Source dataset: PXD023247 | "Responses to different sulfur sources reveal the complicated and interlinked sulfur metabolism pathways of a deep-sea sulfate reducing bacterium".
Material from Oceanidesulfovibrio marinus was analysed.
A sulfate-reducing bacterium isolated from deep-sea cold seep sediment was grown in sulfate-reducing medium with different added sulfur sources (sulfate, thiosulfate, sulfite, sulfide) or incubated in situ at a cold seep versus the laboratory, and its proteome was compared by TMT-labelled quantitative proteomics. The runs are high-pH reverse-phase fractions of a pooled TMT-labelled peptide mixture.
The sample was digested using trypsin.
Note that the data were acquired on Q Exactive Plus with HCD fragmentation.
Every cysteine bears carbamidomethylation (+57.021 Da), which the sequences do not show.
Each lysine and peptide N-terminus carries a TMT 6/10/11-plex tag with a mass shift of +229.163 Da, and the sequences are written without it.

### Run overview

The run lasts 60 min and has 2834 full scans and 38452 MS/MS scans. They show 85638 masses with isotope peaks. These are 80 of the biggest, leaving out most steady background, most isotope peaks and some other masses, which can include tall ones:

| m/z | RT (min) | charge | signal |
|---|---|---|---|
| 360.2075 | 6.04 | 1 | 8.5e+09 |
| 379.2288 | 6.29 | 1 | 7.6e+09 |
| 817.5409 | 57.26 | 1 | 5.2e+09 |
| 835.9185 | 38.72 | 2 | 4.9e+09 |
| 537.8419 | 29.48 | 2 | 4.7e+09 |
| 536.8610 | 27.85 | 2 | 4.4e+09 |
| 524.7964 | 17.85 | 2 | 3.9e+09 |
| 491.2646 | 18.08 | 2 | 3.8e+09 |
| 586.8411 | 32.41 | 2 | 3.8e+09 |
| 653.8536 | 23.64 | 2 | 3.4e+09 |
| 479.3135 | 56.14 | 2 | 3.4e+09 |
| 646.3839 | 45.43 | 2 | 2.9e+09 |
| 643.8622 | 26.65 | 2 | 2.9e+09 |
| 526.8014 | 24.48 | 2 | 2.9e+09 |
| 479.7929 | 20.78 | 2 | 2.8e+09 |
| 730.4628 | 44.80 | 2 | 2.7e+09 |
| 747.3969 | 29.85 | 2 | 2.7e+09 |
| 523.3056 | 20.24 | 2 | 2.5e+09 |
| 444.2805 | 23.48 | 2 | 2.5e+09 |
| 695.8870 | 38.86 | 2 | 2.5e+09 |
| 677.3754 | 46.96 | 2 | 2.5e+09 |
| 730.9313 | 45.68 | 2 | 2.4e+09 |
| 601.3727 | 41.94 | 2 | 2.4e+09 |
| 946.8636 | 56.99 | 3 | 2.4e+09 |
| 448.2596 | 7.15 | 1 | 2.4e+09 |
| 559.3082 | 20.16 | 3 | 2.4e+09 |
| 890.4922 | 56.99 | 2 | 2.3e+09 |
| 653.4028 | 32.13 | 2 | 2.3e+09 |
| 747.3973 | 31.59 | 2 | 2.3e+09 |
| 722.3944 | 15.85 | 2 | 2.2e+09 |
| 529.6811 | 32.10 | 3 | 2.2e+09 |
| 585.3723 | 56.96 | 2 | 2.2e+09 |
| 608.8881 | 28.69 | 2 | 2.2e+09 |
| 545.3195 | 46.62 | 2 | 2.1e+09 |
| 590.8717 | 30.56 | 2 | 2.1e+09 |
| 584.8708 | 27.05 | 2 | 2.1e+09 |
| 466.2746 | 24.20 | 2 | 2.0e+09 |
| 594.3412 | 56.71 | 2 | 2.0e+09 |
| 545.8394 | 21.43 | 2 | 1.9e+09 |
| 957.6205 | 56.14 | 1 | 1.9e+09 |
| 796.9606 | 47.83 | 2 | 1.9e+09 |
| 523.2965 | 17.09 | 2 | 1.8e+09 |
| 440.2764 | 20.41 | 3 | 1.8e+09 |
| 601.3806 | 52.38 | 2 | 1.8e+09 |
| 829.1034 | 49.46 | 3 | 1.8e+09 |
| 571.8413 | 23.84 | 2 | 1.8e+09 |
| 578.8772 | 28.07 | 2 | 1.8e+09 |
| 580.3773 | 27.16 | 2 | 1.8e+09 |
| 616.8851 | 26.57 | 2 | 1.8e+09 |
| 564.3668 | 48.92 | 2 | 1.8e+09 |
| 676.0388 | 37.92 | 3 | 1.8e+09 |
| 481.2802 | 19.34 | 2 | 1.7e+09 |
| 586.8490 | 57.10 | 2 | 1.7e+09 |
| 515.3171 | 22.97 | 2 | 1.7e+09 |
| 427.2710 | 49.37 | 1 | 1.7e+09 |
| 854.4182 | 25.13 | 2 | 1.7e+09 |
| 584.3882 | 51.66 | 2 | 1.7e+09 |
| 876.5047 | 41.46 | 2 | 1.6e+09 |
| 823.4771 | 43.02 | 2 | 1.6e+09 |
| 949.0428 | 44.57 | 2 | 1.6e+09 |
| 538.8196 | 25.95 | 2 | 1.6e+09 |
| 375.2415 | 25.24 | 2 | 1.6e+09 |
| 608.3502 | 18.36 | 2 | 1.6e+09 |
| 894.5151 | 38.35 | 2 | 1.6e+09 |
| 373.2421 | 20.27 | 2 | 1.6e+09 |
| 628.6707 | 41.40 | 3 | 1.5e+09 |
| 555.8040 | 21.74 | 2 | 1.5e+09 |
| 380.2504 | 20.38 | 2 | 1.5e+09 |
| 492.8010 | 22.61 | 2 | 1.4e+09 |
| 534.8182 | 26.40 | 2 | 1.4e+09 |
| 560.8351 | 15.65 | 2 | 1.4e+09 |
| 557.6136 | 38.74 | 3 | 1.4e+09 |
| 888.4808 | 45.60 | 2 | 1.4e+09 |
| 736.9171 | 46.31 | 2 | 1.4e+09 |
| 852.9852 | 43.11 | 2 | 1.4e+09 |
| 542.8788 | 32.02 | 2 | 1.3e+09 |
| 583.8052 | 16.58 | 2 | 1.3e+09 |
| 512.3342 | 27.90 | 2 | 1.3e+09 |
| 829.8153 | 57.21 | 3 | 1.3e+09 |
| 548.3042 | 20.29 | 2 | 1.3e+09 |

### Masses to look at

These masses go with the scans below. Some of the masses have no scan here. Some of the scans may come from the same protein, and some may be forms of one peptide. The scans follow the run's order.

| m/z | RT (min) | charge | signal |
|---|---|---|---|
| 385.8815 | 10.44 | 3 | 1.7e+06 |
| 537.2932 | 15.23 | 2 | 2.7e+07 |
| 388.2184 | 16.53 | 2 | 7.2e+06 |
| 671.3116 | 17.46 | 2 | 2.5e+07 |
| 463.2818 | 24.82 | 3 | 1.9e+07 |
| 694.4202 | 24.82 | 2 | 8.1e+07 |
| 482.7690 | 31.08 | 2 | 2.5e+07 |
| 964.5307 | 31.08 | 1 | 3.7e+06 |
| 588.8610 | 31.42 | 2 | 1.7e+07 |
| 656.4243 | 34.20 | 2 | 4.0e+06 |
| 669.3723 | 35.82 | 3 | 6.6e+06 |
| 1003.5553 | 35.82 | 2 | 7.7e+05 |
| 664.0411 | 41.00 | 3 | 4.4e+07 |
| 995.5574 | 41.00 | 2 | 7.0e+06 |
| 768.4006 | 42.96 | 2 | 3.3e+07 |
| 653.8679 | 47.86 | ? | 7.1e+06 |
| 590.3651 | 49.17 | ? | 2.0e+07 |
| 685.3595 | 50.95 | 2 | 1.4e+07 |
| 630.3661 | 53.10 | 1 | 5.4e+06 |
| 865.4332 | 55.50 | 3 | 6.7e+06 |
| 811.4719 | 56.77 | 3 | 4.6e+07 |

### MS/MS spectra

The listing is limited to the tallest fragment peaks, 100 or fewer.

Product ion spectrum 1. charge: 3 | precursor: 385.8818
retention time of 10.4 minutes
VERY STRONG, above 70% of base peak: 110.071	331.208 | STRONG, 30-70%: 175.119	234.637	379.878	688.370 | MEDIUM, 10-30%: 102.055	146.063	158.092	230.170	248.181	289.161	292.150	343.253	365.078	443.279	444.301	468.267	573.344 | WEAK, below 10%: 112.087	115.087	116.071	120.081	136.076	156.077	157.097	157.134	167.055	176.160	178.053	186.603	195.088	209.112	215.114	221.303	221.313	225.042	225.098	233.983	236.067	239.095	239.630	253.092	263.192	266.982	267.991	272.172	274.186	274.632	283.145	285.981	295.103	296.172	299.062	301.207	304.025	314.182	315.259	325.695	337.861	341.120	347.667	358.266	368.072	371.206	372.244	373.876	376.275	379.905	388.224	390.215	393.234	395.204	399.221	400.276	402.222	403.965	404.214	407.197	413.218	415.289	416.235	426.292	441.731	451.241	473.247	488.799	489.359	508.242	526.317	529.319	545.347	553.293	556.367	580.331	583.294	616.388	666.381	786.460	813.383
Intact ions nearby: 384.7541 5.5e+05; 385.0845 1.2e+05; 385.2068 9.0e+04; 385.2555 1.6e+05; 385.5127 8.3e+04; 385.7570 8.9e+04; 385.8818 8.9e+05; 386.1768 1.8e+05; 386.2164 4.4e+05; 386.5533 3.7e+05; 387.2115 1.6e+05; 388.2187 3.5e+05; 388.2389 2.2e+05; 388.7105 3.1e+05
ID: LTEDHGVR
Posterior probability: 0.50
Other candidates: TLEDHGVR [0.25]
The peaks leave doubt about the order of one residue pair.
Explained peaks for the first candidate: Imm-H 110.071, y3 331.208, y4^2+ 234.637, y1 175.119, p-H2O^3+ 379.878, b4 688.370, tag ion 230.170, y4 468.267, b3 573.344, y5^2+ 292.150, b1 343.253, b2 444.301, Imm-E 102.055, y1-NH3 158.092, b5^2+ 413.218, y5-H2O^2+ 283.145, int DH 253.092, y7 813.383, y2 274.186, a3 545.347, y5 583.294, a1 315.259, b2-H2O 426.292, y6-H2O^2+ 347.667, Imm-R-NH3 112.087, int DH-CO 225.098, y3-NH3 314.182, b5-H2O^2+ 404.214, int GV 157.097, y7^2+ 407.197, b6^2+ 441.731, int HG 195.088, y4-NH3 451.241

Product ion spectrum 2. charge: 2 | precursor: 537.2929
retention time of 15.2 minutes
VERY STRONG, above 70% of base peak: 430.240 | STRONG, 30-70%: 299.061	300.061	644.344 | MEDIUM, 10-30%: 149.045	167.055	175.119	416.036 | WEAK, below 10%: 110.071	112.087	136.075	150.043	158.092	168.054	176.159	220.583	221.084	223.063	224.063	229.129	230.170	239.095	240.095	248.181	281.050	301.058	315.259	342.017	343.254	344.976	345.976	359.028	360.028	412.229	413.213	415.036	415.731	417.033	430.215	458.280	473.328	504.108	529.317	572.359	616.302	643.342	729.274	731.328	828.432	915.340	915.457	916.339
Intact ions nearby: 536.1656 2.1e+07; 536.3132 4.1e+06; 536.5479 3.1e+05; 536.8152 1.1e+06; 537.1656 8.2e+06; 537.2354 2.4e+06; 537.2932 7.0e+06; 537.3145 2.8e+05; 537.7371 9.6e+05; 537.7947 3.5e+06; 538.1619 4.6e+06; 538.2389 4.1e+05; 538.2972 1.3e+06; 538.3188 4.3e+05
ID: IDADPSAR
Posterior probability: 0.99
From: Acetolactate synthase (ilvB, A0ABX6NKT4)
Explained peaks: y4 430.240, b4 644.344, y1 175.119, tag ion 230.170, b2 458.280, b1 343.254, y4-NH3 413.213, y1-NH3 158.092, y4-H2O 412.229, a1 315.259, b3 529.317, y2-NH3 229.129, y6 616.302, Imm-R-NH3 112.087, y7 731.328, b6 828.432

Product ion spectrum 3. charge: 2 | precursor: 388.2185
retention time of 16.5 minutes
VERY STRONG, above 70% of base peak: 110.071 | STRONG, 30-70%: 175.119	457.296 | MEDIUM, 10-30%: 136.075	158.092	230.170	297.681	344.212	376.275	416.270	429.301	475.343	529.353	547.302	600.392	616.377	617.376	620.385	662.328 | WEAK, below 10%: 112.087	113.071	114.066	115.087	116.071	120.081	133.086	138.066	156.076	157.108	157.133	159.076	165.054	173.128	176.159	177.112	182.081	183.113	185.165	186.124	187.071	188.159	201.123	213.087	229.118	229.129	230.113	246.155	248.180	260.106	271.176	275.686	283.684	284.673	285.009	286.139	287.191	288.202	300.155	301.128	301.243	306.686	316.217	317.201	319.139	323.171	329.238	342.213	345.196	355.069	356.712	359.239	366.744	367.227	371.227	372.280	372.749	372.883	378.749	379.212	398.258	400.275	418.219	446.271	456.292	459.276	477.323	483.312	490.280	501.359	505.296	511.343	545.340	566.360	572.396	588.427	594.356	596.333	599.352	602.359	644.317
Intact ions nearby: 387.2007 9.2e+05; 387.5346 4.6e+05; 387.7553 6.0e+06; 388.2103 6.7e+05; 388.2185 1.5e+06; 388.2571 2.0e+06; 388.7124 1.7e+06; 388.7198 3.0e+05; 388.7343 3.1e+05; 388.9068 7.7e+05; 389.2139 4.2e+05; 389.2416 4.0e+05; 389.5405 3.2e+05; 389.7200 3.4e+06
ID: no reliable match

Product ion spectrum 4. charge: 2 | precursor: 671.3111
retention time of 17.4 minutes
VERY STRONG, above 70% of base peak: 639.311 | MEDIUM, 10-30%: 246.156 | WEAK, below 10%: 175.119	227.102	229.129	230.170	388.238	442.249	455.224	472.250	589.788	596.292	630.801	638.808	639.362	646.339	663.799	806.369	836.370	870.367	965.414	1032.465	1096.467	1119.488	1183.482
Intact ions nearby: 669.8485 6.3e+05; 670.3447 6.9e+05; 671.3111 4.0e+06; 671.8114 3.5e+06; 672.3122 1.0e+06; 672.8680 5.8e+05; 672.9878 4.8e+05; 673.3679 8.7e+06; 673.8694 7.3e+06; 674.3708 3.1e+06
ID: M[Oxidation]EGFCPEAR
Posterior probability: 0.99
From: Acetolactate synthase (ilvB, A0ABX6NKT4)
Explained peaks: p-CH4SO^2+ 639.311, y2 246.156, y1 175.119, tag ion 230.170, b7-CH4SO 1032.465, b5-CH4SO 806.369, y7 836.370, y4-NH3 455.224, y2-NH3 229.129, y8 965.414, b5 870.367, b2-CH4SO 442.249, b4-CH4SO 646.339, b7 1096.467, y4 472.250

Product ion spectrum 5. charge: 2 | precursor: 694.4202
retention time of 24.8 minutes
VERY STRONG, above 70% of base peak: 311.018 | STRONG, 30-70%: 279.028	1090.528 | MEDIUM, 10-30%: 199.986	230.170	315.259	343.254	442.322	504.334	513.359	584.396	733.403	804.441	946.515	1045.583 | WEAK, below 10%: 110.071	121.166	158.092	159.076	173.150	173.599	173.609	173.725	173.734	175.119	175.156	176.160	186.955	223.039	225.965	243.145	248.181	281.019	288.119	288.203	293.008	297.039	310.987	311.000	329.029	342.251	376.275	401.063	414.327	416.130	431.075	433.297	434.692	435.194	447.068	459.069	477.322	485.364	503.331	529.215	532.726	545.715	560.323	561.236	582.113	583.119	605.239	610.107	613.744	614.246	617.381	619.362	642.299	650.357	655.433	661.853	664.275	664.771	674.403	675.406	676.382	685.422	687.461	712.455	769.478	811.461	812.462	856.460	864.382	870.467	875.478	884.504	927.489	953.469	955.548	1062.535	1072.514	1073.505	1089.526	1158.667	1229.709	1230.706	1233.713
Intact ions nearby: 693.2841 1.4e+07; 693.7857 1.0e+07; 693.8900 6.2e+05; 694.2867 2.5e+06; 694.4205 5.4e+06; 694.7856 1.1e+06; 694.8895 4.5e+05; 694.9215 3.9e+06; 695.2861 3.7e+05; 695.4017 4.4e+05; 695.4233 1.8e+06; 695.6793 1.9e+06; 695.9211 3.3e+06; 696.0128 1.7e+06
ID: IVAAAGGDAGK
Posterior probability: 0.99
From: Flotillin family protein (E8L03_11735, A0ABX6NIV4)
Explained peaks: b1 343.254, tag ion 230.170, y3 504.334, b2 442.322, b3 513.359, b4 584.396, y6 733.403, y10 1045.583, a1 315.259, y9 946.515, y7 804.441, y8 875.478, b5 655.433, b8 884.504, y1 376.275, y2 433.297, y5 676.382, b6 712.455, a2 414.327, y4 619.362, b9 955.548, b7 769.478, a3 485.364

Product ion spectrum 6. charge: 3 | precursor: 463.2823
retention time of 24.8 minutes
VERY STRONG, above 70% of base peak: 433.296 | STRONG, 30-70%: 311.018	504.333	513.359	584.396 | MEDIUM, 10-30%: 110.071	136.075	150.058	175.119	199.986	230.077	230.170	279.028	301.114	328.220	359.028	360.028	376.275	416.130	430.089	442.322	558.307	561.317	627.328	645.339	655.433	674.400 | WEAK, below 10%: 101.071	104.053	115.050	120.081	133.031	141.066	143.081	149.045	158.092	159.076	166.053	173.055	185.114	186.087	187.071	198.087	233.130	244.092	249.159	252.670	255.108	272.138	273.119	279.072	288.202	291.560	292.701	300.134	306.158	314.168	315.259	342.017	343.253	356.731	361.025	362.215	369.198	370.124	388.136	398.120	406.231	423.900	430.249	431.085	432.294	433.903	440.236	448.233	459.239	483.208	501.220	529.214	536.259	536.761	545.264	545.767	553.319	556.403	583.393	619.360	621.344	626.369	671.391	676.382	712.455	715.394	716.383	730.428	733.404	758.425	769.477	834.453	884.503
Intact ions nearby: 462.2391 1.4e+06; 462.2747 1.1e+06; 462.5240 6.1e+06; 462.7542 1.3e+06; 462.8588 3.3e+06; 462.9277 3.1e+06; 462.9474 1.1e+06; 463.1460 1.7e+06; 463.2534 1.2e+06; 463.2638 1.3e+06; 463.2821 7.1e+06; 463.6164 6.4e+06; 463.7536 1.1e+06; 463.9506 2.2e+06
The same neutral mass as scan 5, in a different charge state and at about the same time. Shared peaks include scan 5's b7, b8, y1, y2, y3, y4, y5 and y6.
ID: IVAAAGGDAGK
Posterior probability: 0.99
From: Flotillin family protein (E8L03_11735, A0ABX6NIV4)
Explained peaks: y2 433.296, b4 584.396, b3 513.359, y3 504.333, y1 376.275, b5 655.433, int GGD 230.077, tag ion 230.170, int AGGD 301.114, b2 442.322, b1 343.253, b8 884.503, y4 619.360, b6 712.455, y6-NH3 716.383, y5 676.382, y6 733.404, int AGG 186.087, a1 315.259, b7 769.477, int GDA 244.092, a4 556.403, y3^2+ 252.670, y6-H2O 715.394
Likely co-fragmented peptide: NDVIYIAGHR, 3+, precursor 462.93. Ions: y1 175.119, y3 369.198, y4 440.236, b2 459.239, y5 553.319, b3 558.307, b4 671.391, b5 834.453

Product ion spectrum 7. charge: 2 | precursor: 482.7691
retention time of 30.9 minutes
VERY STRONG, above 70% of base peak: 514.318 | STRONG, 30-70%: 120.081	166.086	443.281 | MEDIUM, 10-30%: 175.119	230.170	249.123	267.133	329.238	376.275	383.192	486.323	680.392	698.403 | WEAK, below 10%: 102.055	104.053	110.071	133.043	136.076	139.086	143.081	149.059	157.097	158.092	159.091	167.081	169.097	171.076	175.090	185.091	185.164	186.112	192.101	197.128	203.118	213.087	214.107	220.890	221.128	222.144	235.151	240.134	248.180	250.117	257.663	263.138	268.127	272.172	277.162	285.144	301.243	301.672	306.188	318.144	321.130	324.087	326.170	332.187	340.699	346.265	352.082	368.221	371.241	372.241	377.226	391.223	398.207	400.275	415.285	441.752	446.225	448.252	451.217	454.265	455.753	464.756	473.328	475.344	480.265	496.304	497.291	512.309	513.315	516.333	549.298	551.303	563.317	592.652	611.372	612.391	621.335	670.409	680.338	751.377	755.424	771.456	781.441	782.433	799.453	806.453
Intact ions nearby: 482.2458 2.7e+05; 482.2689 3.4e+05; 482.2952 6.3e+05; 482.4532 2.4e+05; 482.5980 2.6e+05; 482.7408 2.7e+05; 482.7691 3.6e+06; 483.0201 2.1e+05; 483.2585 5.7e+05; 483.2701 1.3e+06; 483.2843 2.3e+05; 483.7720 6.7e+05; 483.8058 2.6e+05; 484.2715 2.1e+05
ID: VNAPSTF
Posterior probability: 0.98
From: Flotillin family protein (E8L03_11735, A0ABX6NIV4)
Explained peaks: b3 514.318, y1 166.086, Imm-F 120.081, b2 443.281, tag ion 230.170, a3 486.323, b5-H2O 680.392, b5 698.403, y2 267.133, y2-H2O 249.123, b1 329.238, int PS-H2O 167.081, a5 670.409, b6 799.453, a6 771.456, b6-H2O 781.441, a1 301.243, int PS 185.091, b4 611.372, b3-NH3 497.291, y4 451.217, int PS-CO 157.097, a2 415.285, int AP 169.097, b3-H2O 496.304

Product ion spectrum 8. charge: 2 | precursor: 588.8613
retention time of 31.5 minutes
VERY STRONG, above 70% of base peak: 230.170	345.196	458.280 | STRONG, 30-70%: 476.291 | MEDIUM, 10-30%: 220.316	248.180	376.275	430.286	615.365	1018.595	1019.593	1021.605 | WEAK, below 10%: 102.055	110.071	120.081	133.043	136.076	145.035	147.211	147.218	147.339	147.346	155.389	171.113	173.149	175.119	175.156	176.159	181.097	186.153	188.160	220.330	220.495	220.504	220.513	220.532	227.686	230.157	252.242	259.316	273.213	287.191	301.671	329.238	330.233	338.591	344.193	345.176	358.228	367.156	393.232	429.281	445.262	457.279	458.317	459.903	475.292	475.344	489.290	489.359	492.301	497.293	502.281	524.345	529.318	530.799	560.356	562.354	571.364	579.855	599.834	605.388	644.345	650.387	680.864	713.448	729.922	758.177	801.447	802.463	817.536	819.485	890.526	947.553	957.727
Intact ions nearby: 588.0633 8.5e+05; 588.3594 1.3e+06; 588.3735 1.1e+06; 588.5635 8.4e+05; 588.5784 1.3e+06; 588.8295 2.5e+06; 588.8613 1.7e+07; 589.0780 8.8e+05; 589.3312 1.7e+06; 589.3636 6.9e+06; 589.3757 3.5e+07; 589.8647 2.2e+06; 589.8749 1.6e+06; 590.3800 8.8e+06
ID: GASGLWK
Posterior probability: 0.90
From: NAD-dependent protein deacylase (cobB, A0ABX6NC23)
Explained peaks: tag ion 230.170, y1 376.275, b5 615.365, y2 562.354, p-H2O^2+ 579.855, b1 287.191, b3 445.262, a2 330.233, y5 819.485, b4 502.281, y6 890.526, b2 358.228, y5-NH3 802.463, b6 801.447

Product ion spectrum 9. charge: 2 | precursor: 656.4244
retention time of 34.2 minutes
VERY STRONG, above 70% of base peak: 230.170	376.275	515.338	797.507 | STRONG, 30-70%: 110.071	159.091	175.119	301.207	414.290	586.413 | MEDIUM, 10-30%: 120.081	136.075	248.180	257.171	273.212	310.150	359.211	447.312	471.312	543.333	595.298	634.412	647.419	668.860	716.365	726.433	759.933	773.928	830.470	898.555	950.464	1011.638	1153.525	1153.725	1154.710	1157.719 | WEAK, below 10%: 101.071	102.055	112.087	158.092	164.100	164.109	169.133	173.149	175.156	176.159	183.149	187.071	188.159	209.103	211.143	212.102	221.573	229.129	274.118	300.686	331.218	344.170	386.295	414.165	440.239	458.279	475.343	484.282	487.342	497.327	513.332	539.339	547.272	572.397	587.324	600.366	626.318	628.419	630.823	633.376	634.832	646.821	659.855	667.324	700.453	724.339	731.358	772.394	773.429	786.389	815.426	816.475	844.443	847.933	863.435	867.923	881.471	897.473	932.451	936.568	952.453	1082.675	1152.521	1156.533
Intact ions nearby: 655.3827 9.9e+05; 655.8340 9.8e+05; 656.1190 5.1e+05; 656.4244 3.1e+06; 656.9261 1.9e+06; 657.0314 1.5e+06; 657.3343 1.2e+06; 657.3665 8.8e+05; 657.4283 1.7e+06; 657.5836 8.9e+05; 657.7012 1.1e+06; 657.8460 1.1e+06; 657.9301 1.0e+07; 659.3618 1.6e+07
ID: ALTPNPLK
Posterior probability: 0.99
From: Branched-chain amino acid ABC transporter permease (DQK91_17980, A0A6P1ZBU2)
Explained peaks: tag ion 230.170, y1 376.275, b3 515.338, y5 797.507, b2 414.290, b1 301.207, y3 586.413, b5 726.433, p-H2O^2+ 647.419, y6 898.555, a1 273.212, y7 1011.638, a2 386.295, a3 487.342, y4 700.453, b7 936.568, b3-H2O 497.327

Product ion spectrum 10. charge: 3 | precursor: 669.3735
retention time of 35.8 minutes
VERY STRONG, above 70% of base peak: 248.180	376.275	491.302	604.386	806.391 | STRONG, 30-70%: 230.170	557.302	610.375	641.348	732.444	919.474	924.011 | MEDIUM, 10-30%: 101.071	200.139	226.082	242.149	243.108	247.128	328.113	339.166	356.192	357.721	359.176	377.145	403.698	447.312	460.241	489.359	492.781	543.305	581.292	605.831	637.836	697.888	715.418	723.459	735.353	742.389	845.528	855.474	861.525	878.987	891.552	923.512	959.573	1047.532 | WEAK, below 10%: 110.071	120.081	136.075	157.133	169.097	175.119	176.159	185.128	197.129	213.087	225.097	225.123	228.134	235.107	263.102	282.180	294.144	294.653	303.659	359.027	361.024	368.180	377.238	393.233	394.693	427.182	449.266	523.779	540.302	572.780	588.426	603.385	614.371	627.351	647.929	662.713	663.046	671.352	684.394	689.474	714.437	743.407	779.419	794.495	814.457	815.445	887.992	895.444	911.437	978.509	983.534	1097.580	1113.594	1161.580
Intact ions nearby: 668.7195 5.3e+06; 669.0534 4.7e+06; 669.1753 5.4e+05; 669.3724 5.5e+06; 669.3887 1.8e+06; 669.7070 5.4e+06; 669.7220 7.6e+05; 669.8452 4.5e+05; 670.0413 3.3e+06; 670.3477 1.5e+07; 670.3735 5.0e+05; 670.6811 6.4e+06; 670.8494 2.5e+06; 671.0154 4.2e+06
ID: M[Oxidation]QTEALQNLQIDK
Posterior probability: 0.99
From: Flotillin family protein (E8L03_11735, A0ABX6NIV4)
Explained peaks: y1 376.275, y2 491.302, y3 604.386, b5 806.391, tag ion 230.170, y4 732.444, b6 919.474, b4 735.353, Imm-Q 101.071, int LQN 356.192, y4-NH3 715.418, b5-CH4SO 742.389, b6-CH4SO 855.474, b7 1047.532, y4-H2O^2+ 357.721, y6 959.573, y5 845.528, y4-H2O 714.437, b8 1161.580, b7-CH4SO 983.534, y12^2+ 815.445, b4-CH4SO 671.352, b8-CH4SO 1097.580

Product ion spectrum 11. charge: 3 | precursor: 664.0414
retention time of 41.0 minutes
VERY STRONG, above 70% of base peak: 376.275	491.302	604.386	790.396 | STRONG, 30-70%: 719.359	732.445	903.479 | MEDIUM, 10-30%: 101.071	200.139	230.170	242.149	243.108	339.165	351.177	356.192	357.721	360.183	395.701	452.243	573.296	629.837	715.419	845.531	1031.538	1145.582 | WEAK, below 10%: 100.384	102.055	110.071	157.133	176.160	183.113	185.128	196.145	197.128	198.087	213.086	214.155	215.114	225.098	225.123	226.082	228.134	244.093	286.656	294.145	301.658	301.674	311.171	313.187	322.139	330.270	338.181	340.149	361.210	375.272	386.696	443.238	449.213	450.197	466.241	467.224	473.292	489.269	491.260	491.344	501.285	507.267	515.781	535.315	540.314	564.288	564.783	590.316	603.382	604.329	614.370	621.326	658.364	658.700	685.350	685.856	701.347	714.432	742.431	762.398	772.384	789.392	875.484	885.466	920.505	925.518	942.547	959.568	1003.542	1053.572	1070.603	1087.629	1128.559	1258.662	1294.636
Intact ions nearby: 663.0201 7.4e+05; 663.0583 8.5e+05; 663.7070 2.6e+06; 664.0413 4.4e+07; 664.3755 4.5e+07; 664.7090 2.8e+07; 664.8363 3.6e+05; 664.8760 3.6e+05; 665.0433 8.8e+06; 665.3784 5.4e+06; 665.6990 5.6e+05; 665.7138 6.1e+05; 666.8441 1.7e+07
Compared with scan 10, the neutral mass is about 16.00 Da lighter. Recurring here: scan 10's y1, y2, y3, y4, y5 and y6. Moved by the same mass: scan 10's b4 to 719.359, b5 to 790.396, b6 to 903.479, b7 to 1031.538, b8 to 1145.582.
ID: MQTEALQNLQIDK
Posterior probability: 0.99
From: Flotillin family protein (E8L03_11735, A0ABX6NIV4)
Explained peaks: y2 491.302, b5 790.396, y3 604.386, y1 376.275, y4 732.445, b6 903.479, b4 719.359, int LQ 242.149, int QN 243.108, int LQN 356.192, Imm-Q 101.071, tag ion 230.170, b7 1031.538, y4-NH3 715.419, b3-NH3 573.296, int NL-CO 200.139, b8 1145.582, y4-H2O^2+ 357.721, y5 845.531, b3 590.316, y6 959.568, y4-H2O 714.432, b2 489.269, int NL 228.134, int LQ-CO 214.155, b1 361.210, int AL 185.128, a5 762.398, Imm-E 102.055, b9 1258.662, int AL-CO 157.133, y6-NH3 942.547, a6 875.484, y7-NH3 1070.603, int ALQ 313.187, p-NH3^3+ M+1 658.700, b5-H2O 772.384, y2-H2O 473.292, b4-H2O 701.347, int QN-CO 215.114, y7-H2O^2+ 535.315, a7 1003.542, y11^3+ 501.285, p-NH3^3+ 658.364, b8-NH3 1128.559, b6-H2O 885.466, y7 1087.629

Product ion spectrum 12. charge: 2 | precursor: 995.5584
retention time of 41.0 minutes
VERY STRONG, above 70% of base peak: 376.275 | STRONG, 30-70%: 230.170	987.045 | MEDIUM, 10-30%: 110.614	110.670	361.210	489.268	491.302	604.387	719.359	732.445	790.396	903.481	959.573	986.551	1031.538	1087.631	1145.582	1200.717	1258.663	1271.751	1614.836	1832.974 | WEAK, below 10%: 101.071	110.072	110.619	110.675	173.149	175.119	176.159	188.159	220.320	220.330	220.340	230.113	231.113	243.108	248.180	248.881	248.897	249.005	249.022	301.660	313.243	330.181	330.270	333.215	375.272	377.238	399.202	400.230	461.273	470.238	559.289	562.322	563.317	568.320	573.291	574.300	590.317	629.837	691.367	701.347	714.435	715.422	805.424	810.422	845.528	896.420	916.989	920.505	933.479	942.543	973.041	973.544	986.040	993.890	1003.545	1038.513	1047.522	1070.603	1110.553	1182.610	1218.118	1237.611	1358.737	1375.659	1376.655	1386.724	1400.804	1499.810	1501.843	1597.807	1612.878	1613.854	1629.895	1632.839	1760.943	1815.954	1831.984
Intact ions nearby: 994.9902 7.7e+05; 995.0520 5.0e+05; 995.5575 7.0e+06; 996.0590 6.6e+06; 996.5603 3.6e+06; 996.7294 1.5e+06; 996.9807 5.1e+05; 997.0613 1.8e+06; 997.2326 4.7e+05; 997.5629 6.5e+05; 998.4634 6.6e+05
Same neutral mass as scan 11, at another charge and at about the same time. The peaks in common include scan 11's b9, y1, y2, y3, y4, y5, y6 and y7.
ID: MQTEALQNLQIDK
Posterior probability: 0.99
From: Flotillin family protein (E8L03_11735, A0ABX6NIV4)
Explained peaks: y1 376.275, tag ion 230.170, p-NH3^2+ 987.045, b4 719.359, y2 491.302, b1 361.210, b6 903.481, b5 790.396, b12 1614.836, b2 489.268, y3 604.387, p-H2O^2+ 986.551, y4 732.445, b7 1031.538, y6 959.573, b8 1145.582, y7 1087.631, y9 1271.751, y8 1200.717, b9 1258.663, y5 845.528, b10 1386.724, b3 590.317, a1 333.215, b11 1499.810, y11 1501.843, a4 691.367, y10 1400.804, y12 1629.895, y7-NH3 1070.603, a3 562.322, y12-NH3 1612.878, b12-NH3 1597.807, y4-NH3 715.422, b3-NH3 573.291, int QN 243.108, Imm-Q 101.071, y6-NH3 942.543, int QT 230.113, y4-H2O 714.435, b4-H2O 701.347, a2 461.273, a10 1358.737, a7 1003.545

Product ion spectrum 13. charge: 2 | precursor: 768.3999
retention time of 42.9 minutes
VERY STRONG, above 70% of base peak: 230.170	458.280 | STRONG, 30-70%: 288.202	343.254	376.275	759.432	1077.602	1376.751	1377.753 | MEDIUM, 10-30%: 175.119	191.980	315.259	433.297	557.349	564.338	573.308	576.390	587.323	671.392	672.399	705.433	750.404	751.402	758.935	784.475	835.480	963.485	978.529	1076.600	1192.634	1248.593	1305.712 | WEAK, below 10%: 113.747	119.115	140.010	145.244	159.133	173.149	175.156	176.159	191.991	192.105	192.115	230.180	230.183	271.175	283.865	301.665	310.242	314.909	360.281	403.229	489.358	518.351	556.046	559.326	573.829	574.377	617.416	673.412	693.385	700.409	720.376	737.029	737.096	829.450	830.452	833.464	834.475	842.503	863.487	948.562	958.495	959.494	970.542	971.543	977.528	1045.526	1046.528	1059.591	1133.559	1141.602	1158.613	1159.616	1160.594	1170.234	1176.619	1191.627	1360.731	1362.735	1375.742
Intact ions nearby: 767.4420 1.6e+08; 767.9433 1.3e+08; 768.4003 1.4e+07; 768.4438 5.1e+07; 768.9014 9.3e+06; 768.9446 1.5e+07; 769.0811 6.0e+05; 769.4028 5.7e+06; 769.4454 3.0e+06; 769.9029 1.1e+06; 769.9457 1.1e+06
ID: LDDFIGQDDLR
Posterior probability: 0.90
From: Holliday junction branch migration complex subunit RuvB (ruvB, A0A6P1ZI36)
Explained peaks: tag ion 230.170, b2 458.280, y2 288.202, b1 343.254, a1 315.259, b9 1248.593, b3 573.308, y1 175.119, y8 963.485, b5 833.464, b4 720.376, y3 403.229, b8 1133.559, y2-NH3 271.175
Likely co-fragmented peptide: IDEIEESLK, 2+, precursor 767.44. Ions: y1 376.275, y2 489.358, y3 576.390, b3 587.323, b4 700.409, y4 705.433, b5 829.450, y5 834.475, b6 958.495, b7 1045.526, y7 1076.600, b8 1158.613, y8 1191.627

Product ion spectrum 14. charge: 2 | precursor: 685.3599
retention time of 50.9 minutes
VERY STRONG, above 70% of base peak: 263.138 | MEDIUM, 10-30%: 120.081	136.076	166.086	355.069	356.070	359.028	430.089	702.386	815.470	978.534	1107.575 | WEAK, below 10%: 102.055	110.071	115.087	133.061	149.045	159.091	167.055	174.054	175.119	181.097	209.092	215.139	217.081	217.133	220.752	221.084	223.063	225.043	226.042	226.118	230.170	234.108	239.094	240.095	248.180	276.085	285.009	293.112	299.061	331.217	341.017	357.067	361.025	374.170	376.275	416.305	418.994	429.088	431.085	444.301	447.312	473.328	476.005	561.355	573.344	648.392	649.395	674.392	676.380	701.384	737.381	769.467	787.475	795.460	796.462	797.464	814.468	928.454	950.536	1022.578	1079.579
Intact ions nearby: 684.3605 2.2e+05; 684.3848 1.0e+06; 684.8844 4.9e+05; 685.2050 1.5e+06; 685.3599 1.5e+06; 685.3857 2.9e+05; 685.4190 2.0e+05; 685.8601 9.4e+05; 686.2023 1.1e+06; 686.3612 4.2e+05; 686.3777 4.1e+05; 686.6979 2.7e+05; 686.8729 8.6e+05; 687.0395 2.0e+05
ID: TIEEIYEPF
Posterior probability: 0.99
From: Holliday junction branch migration complex subunit RuvB (ruvB, A0A6P1ZI36)
Explained peaks: y2 263.138, b5 815.470, b4 702.386, Imm-Y 136.076, b7 1107.575, b6 978.534, Imm-F 120.081, y1 166.086, b3 573.344, tag ion 230.170, b1 331.217, b2 444.301, b5-H2O 797.464, Imm-E 102.055, a5 787.475, a7 1079.579, int YE 293.112, a4 674.392, a6 950.536, y3-H2O 374.170, a2 416.305

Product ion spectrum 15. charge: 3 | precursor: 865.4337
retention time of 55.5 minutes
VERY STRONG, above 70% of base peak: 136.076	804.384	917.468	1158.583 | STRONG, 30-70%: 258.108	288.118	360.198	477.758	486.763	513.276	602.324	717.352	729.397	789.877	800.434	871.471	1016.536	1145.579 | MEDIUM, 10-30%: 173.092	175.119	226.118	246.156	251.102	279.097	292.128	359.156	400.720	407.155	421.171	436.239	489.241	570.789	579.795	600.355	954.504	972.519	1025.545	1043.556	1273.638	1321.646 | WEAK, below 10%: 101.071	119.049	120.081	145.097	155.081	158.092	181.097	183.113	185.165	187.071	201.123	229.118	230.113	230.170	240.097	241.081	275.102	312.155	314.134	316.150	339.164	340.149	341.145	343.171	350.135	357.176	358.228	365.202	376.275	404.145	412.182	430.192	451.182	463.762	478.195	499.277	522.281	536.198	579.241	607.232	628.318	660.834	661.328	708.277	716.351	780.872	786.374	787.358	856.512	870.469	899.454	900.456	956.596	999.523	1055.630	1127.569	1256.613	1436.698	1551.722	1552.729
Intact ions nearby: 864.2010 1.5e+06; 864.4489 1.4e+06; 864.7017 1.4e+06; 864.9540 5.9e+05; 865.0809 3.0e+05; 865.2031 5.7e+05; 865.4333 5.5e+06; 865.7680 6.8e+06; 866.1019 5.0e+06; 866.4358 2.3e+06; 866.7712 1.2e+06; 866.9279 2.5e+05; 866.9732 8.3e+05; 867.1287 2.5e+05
ID: QELEAATADYQEVLSDLENAR
Posterior probability: 0.99
From: Efflux RND transporter periplasmic adaptor subunit (DQK91_01460, A0A6P1ZQ27)
Explained peaks: Imm-Y 136.076, y7 804.384, y8 917.468, b9 1158.583, b6 871.471, y5 602.324, b4 729.397, y9 1016.536, b5 800.434, int QE 258.108, y6 717.352, int TAD 288.118, y10 1145.579, y3 360.198, int YQ 292.128, b7 972.519, y4 489.241, y1 175.119, b10 1321.646, y11 1273.638, y2 246.156, b3 600.355, int YQE 421.171, b8 1043.556, int DY-CO 251.102, b8-H2O 1025.545, int ATAD 359.156, b7-H2O 954.504, int DY 279.097, int AT 173.092, int DYQ 407.155, int QEV 357.176, Imm-Q 101.071, int QE-H2O 240.097, int DYQE 536.198, tag ion 230.170, y11-NH3 1256.613, int LS 201.123, b1 358.228, int EV 229.118, int AT-H2O 155.081, y10-H2O 1127.569, y3-NH3 343.171, int QE-CO 230.113, int AT-CO 145.097, y11-H2O^2+ 628.318, int LS-H2O 183.113, y8-H2O 899.454, int ADYQ 478.195, y7-H2O 786.374, y1-NH3 158.092, y12 1436.698, int ADY 350.135, y13 M+1 1552.729, int AD 187.071, y7-NH3 787.358, int QEV-H2O 339.164, int TADY 451.182, int LSD 316.150, y13 1551.722

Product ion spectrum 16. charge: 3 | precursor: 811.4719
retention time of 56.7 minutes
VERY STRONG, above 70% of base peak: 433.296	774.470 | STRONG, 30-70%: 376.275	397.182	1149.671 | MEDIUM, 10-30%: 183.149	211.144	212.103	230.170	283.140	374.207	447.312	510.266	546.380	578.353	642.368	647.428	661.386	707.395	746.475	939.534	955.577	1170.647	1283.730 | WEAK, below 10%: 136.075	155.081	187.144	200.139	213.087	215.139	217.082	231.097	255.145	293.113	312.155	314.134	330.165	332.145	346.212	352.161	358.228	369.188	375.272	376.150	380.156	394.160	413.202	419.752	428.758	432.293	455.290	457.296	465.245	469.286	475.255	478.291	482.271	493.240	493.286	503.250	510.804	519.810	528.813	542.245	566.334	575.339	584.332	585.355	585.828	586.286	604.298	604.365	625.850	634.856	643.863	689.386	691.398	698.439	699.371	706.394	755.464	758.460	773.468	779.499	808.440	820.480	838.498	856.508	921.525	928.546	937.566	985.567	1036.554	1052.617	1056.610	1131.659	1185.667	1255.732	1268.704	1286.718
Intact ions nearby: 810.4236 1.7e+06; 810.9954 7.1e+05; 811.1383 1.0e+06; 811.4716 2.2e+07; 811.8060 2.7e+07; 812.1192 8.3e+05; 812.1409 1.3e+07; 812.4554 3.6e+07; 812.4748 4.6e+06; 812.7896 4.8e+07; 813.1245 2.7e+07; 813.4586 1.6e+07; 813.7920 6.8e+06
ID: QVFGIPGGANLPLYETLGK
Posterior probability: 0.99
From: Acetolactate synthase (ilvB, A0ABX6NKT4)
Explained peaks: b5 774.470, y2 433.296, int PGGAN 397.182, y8 1149.671, y1 376.275, y4 647.428, int PGGANL 510.266, b4 661.386, y3 546.380, int IP 211.144, b11 1283.730, int IP-CO 183.149, y6 939.534, int PGGA 283.140, a5 746.475, b10 1170.647, int PGG 212.103, int PLY 374.207, tag ion 230.170, int PLYE 503.250, b2 457.296, b9 1056.610, y8^2+ 575.339, b3 604.365, Imm-Y 136.075, b1 358.228, int YET-H2O 376.150, int YE 293.113, y6-H2O 921.525, y5-H2O 758.460, int ET-H2O 213.087, y7 1052.617, int TL-CO 187.144, y8-H2O 1131.659, int PLYET 604.298, y8-H2O^2+ 566.334, int TL 215.139, int PG 155.081, b8 985.567, a11 1255.732, int ET 231.097, int YET 394.160, b7 928.546
Likely co-fragmented peptide: LNQIGTVTETLDTIEMAK, 3+, precursor 812.46. Ions: y2 447.312, y3 578.353, b3 585.355, b4 698.439, y4 707.395, b5 755.464, y5 820.480, b6 856.508, b7 955.577, y7 1036.554, b9 1185.667, b10 1286.718

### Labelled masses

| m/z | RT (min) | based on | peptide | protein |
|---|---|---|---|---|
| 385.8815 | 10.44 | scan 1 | LTEDHGVR (only a guess) | - |
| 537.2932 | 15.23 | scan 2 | IDADPSAR | ilvB |
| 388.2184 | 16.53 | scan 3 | unknown | - |
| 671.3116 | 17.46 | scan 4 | M[Oxidation]EGFCPEAR | ilvB |
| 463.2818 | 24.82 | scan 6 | IVAAAGGDAGK | Flotillin family protein (A0ABX6NIV4) |
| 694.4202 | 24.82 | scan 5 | IVAAAGGDAGK | Flotillin family protein (A0ABX6NIV4) |
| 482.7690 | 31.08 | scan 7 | VNAPSTF | Flotillin family protein (A0ABX6NIV4) |
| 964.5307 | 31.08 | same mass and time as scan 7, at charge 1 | VNAPSTF | Flotillin family protein (A0ABX6NIV4) |
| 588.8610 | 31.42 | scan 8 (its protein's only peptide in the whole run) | GASGLWK | cobB (rests on one peptide) |
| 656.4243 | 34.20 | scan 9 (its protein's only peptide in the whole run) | ALTPNPLK | Branched-chain amino acid ABC transporter permease (A0A6P1ZBU2) (rests on one peptide) |
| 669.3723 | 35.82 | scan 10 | M[Oxidation]QTEALQNLQIDK | Flotillin family protein (A0ABX6NIV4) |
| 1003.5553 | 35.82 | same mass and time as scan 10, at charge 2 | M[Oxidation]QTEALQNLQIDK | Flotillin family protein (A0ABX6NIV4) |
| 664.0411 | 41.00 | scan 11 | MQTEALQNLQIDK | Flotillin family protein (A0ABX6NIV4) |
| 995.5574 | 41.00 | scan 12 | MQTEALQNLQIDK | Flotillin family protein (A0ABX6NIV4) |
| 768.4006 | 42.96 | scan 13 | LDDFIGQDDLR | ruvB |
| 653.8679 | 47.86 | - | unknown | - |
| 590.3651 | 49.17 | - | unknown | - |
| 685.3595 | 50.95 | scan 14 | TIEEIYEPF | ruvB |
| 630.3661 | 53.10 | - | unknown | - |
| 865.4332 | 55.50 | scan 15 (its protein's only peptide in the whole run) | QELEAATADYQEVLSDLENAR | Efflux RND transporter periplasmic adaptor subunit (A0A6P1ZQ27) (rests on one peptide) |
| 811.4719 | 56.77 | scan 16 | QVFGIPGGANLPLYETLGK | ilvB |

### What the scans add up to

- Scans 2, 4 and 16: 3 peptides of Acetolactate synthase (ilvB, A0ABX6NKT4). These scans cover residues 28-46, 299-307 and 311-318 of its 568 residues.
- Scans 5, 6, 7, 10, 11 and 12: 3 peptides of Flotillin family protein (E8L03_11735, A0ABX6NIV4). These scans cover residues 100-106, 421-431 and 447-459 of its 532 residues.
- Scans 13 and 14: 2 peptides of Holliday junction branch migration complex subunit RuvB (ruvB, A0A6P1ZI36). These scans cover residues 16-26 and 284-292 of its 319 residues.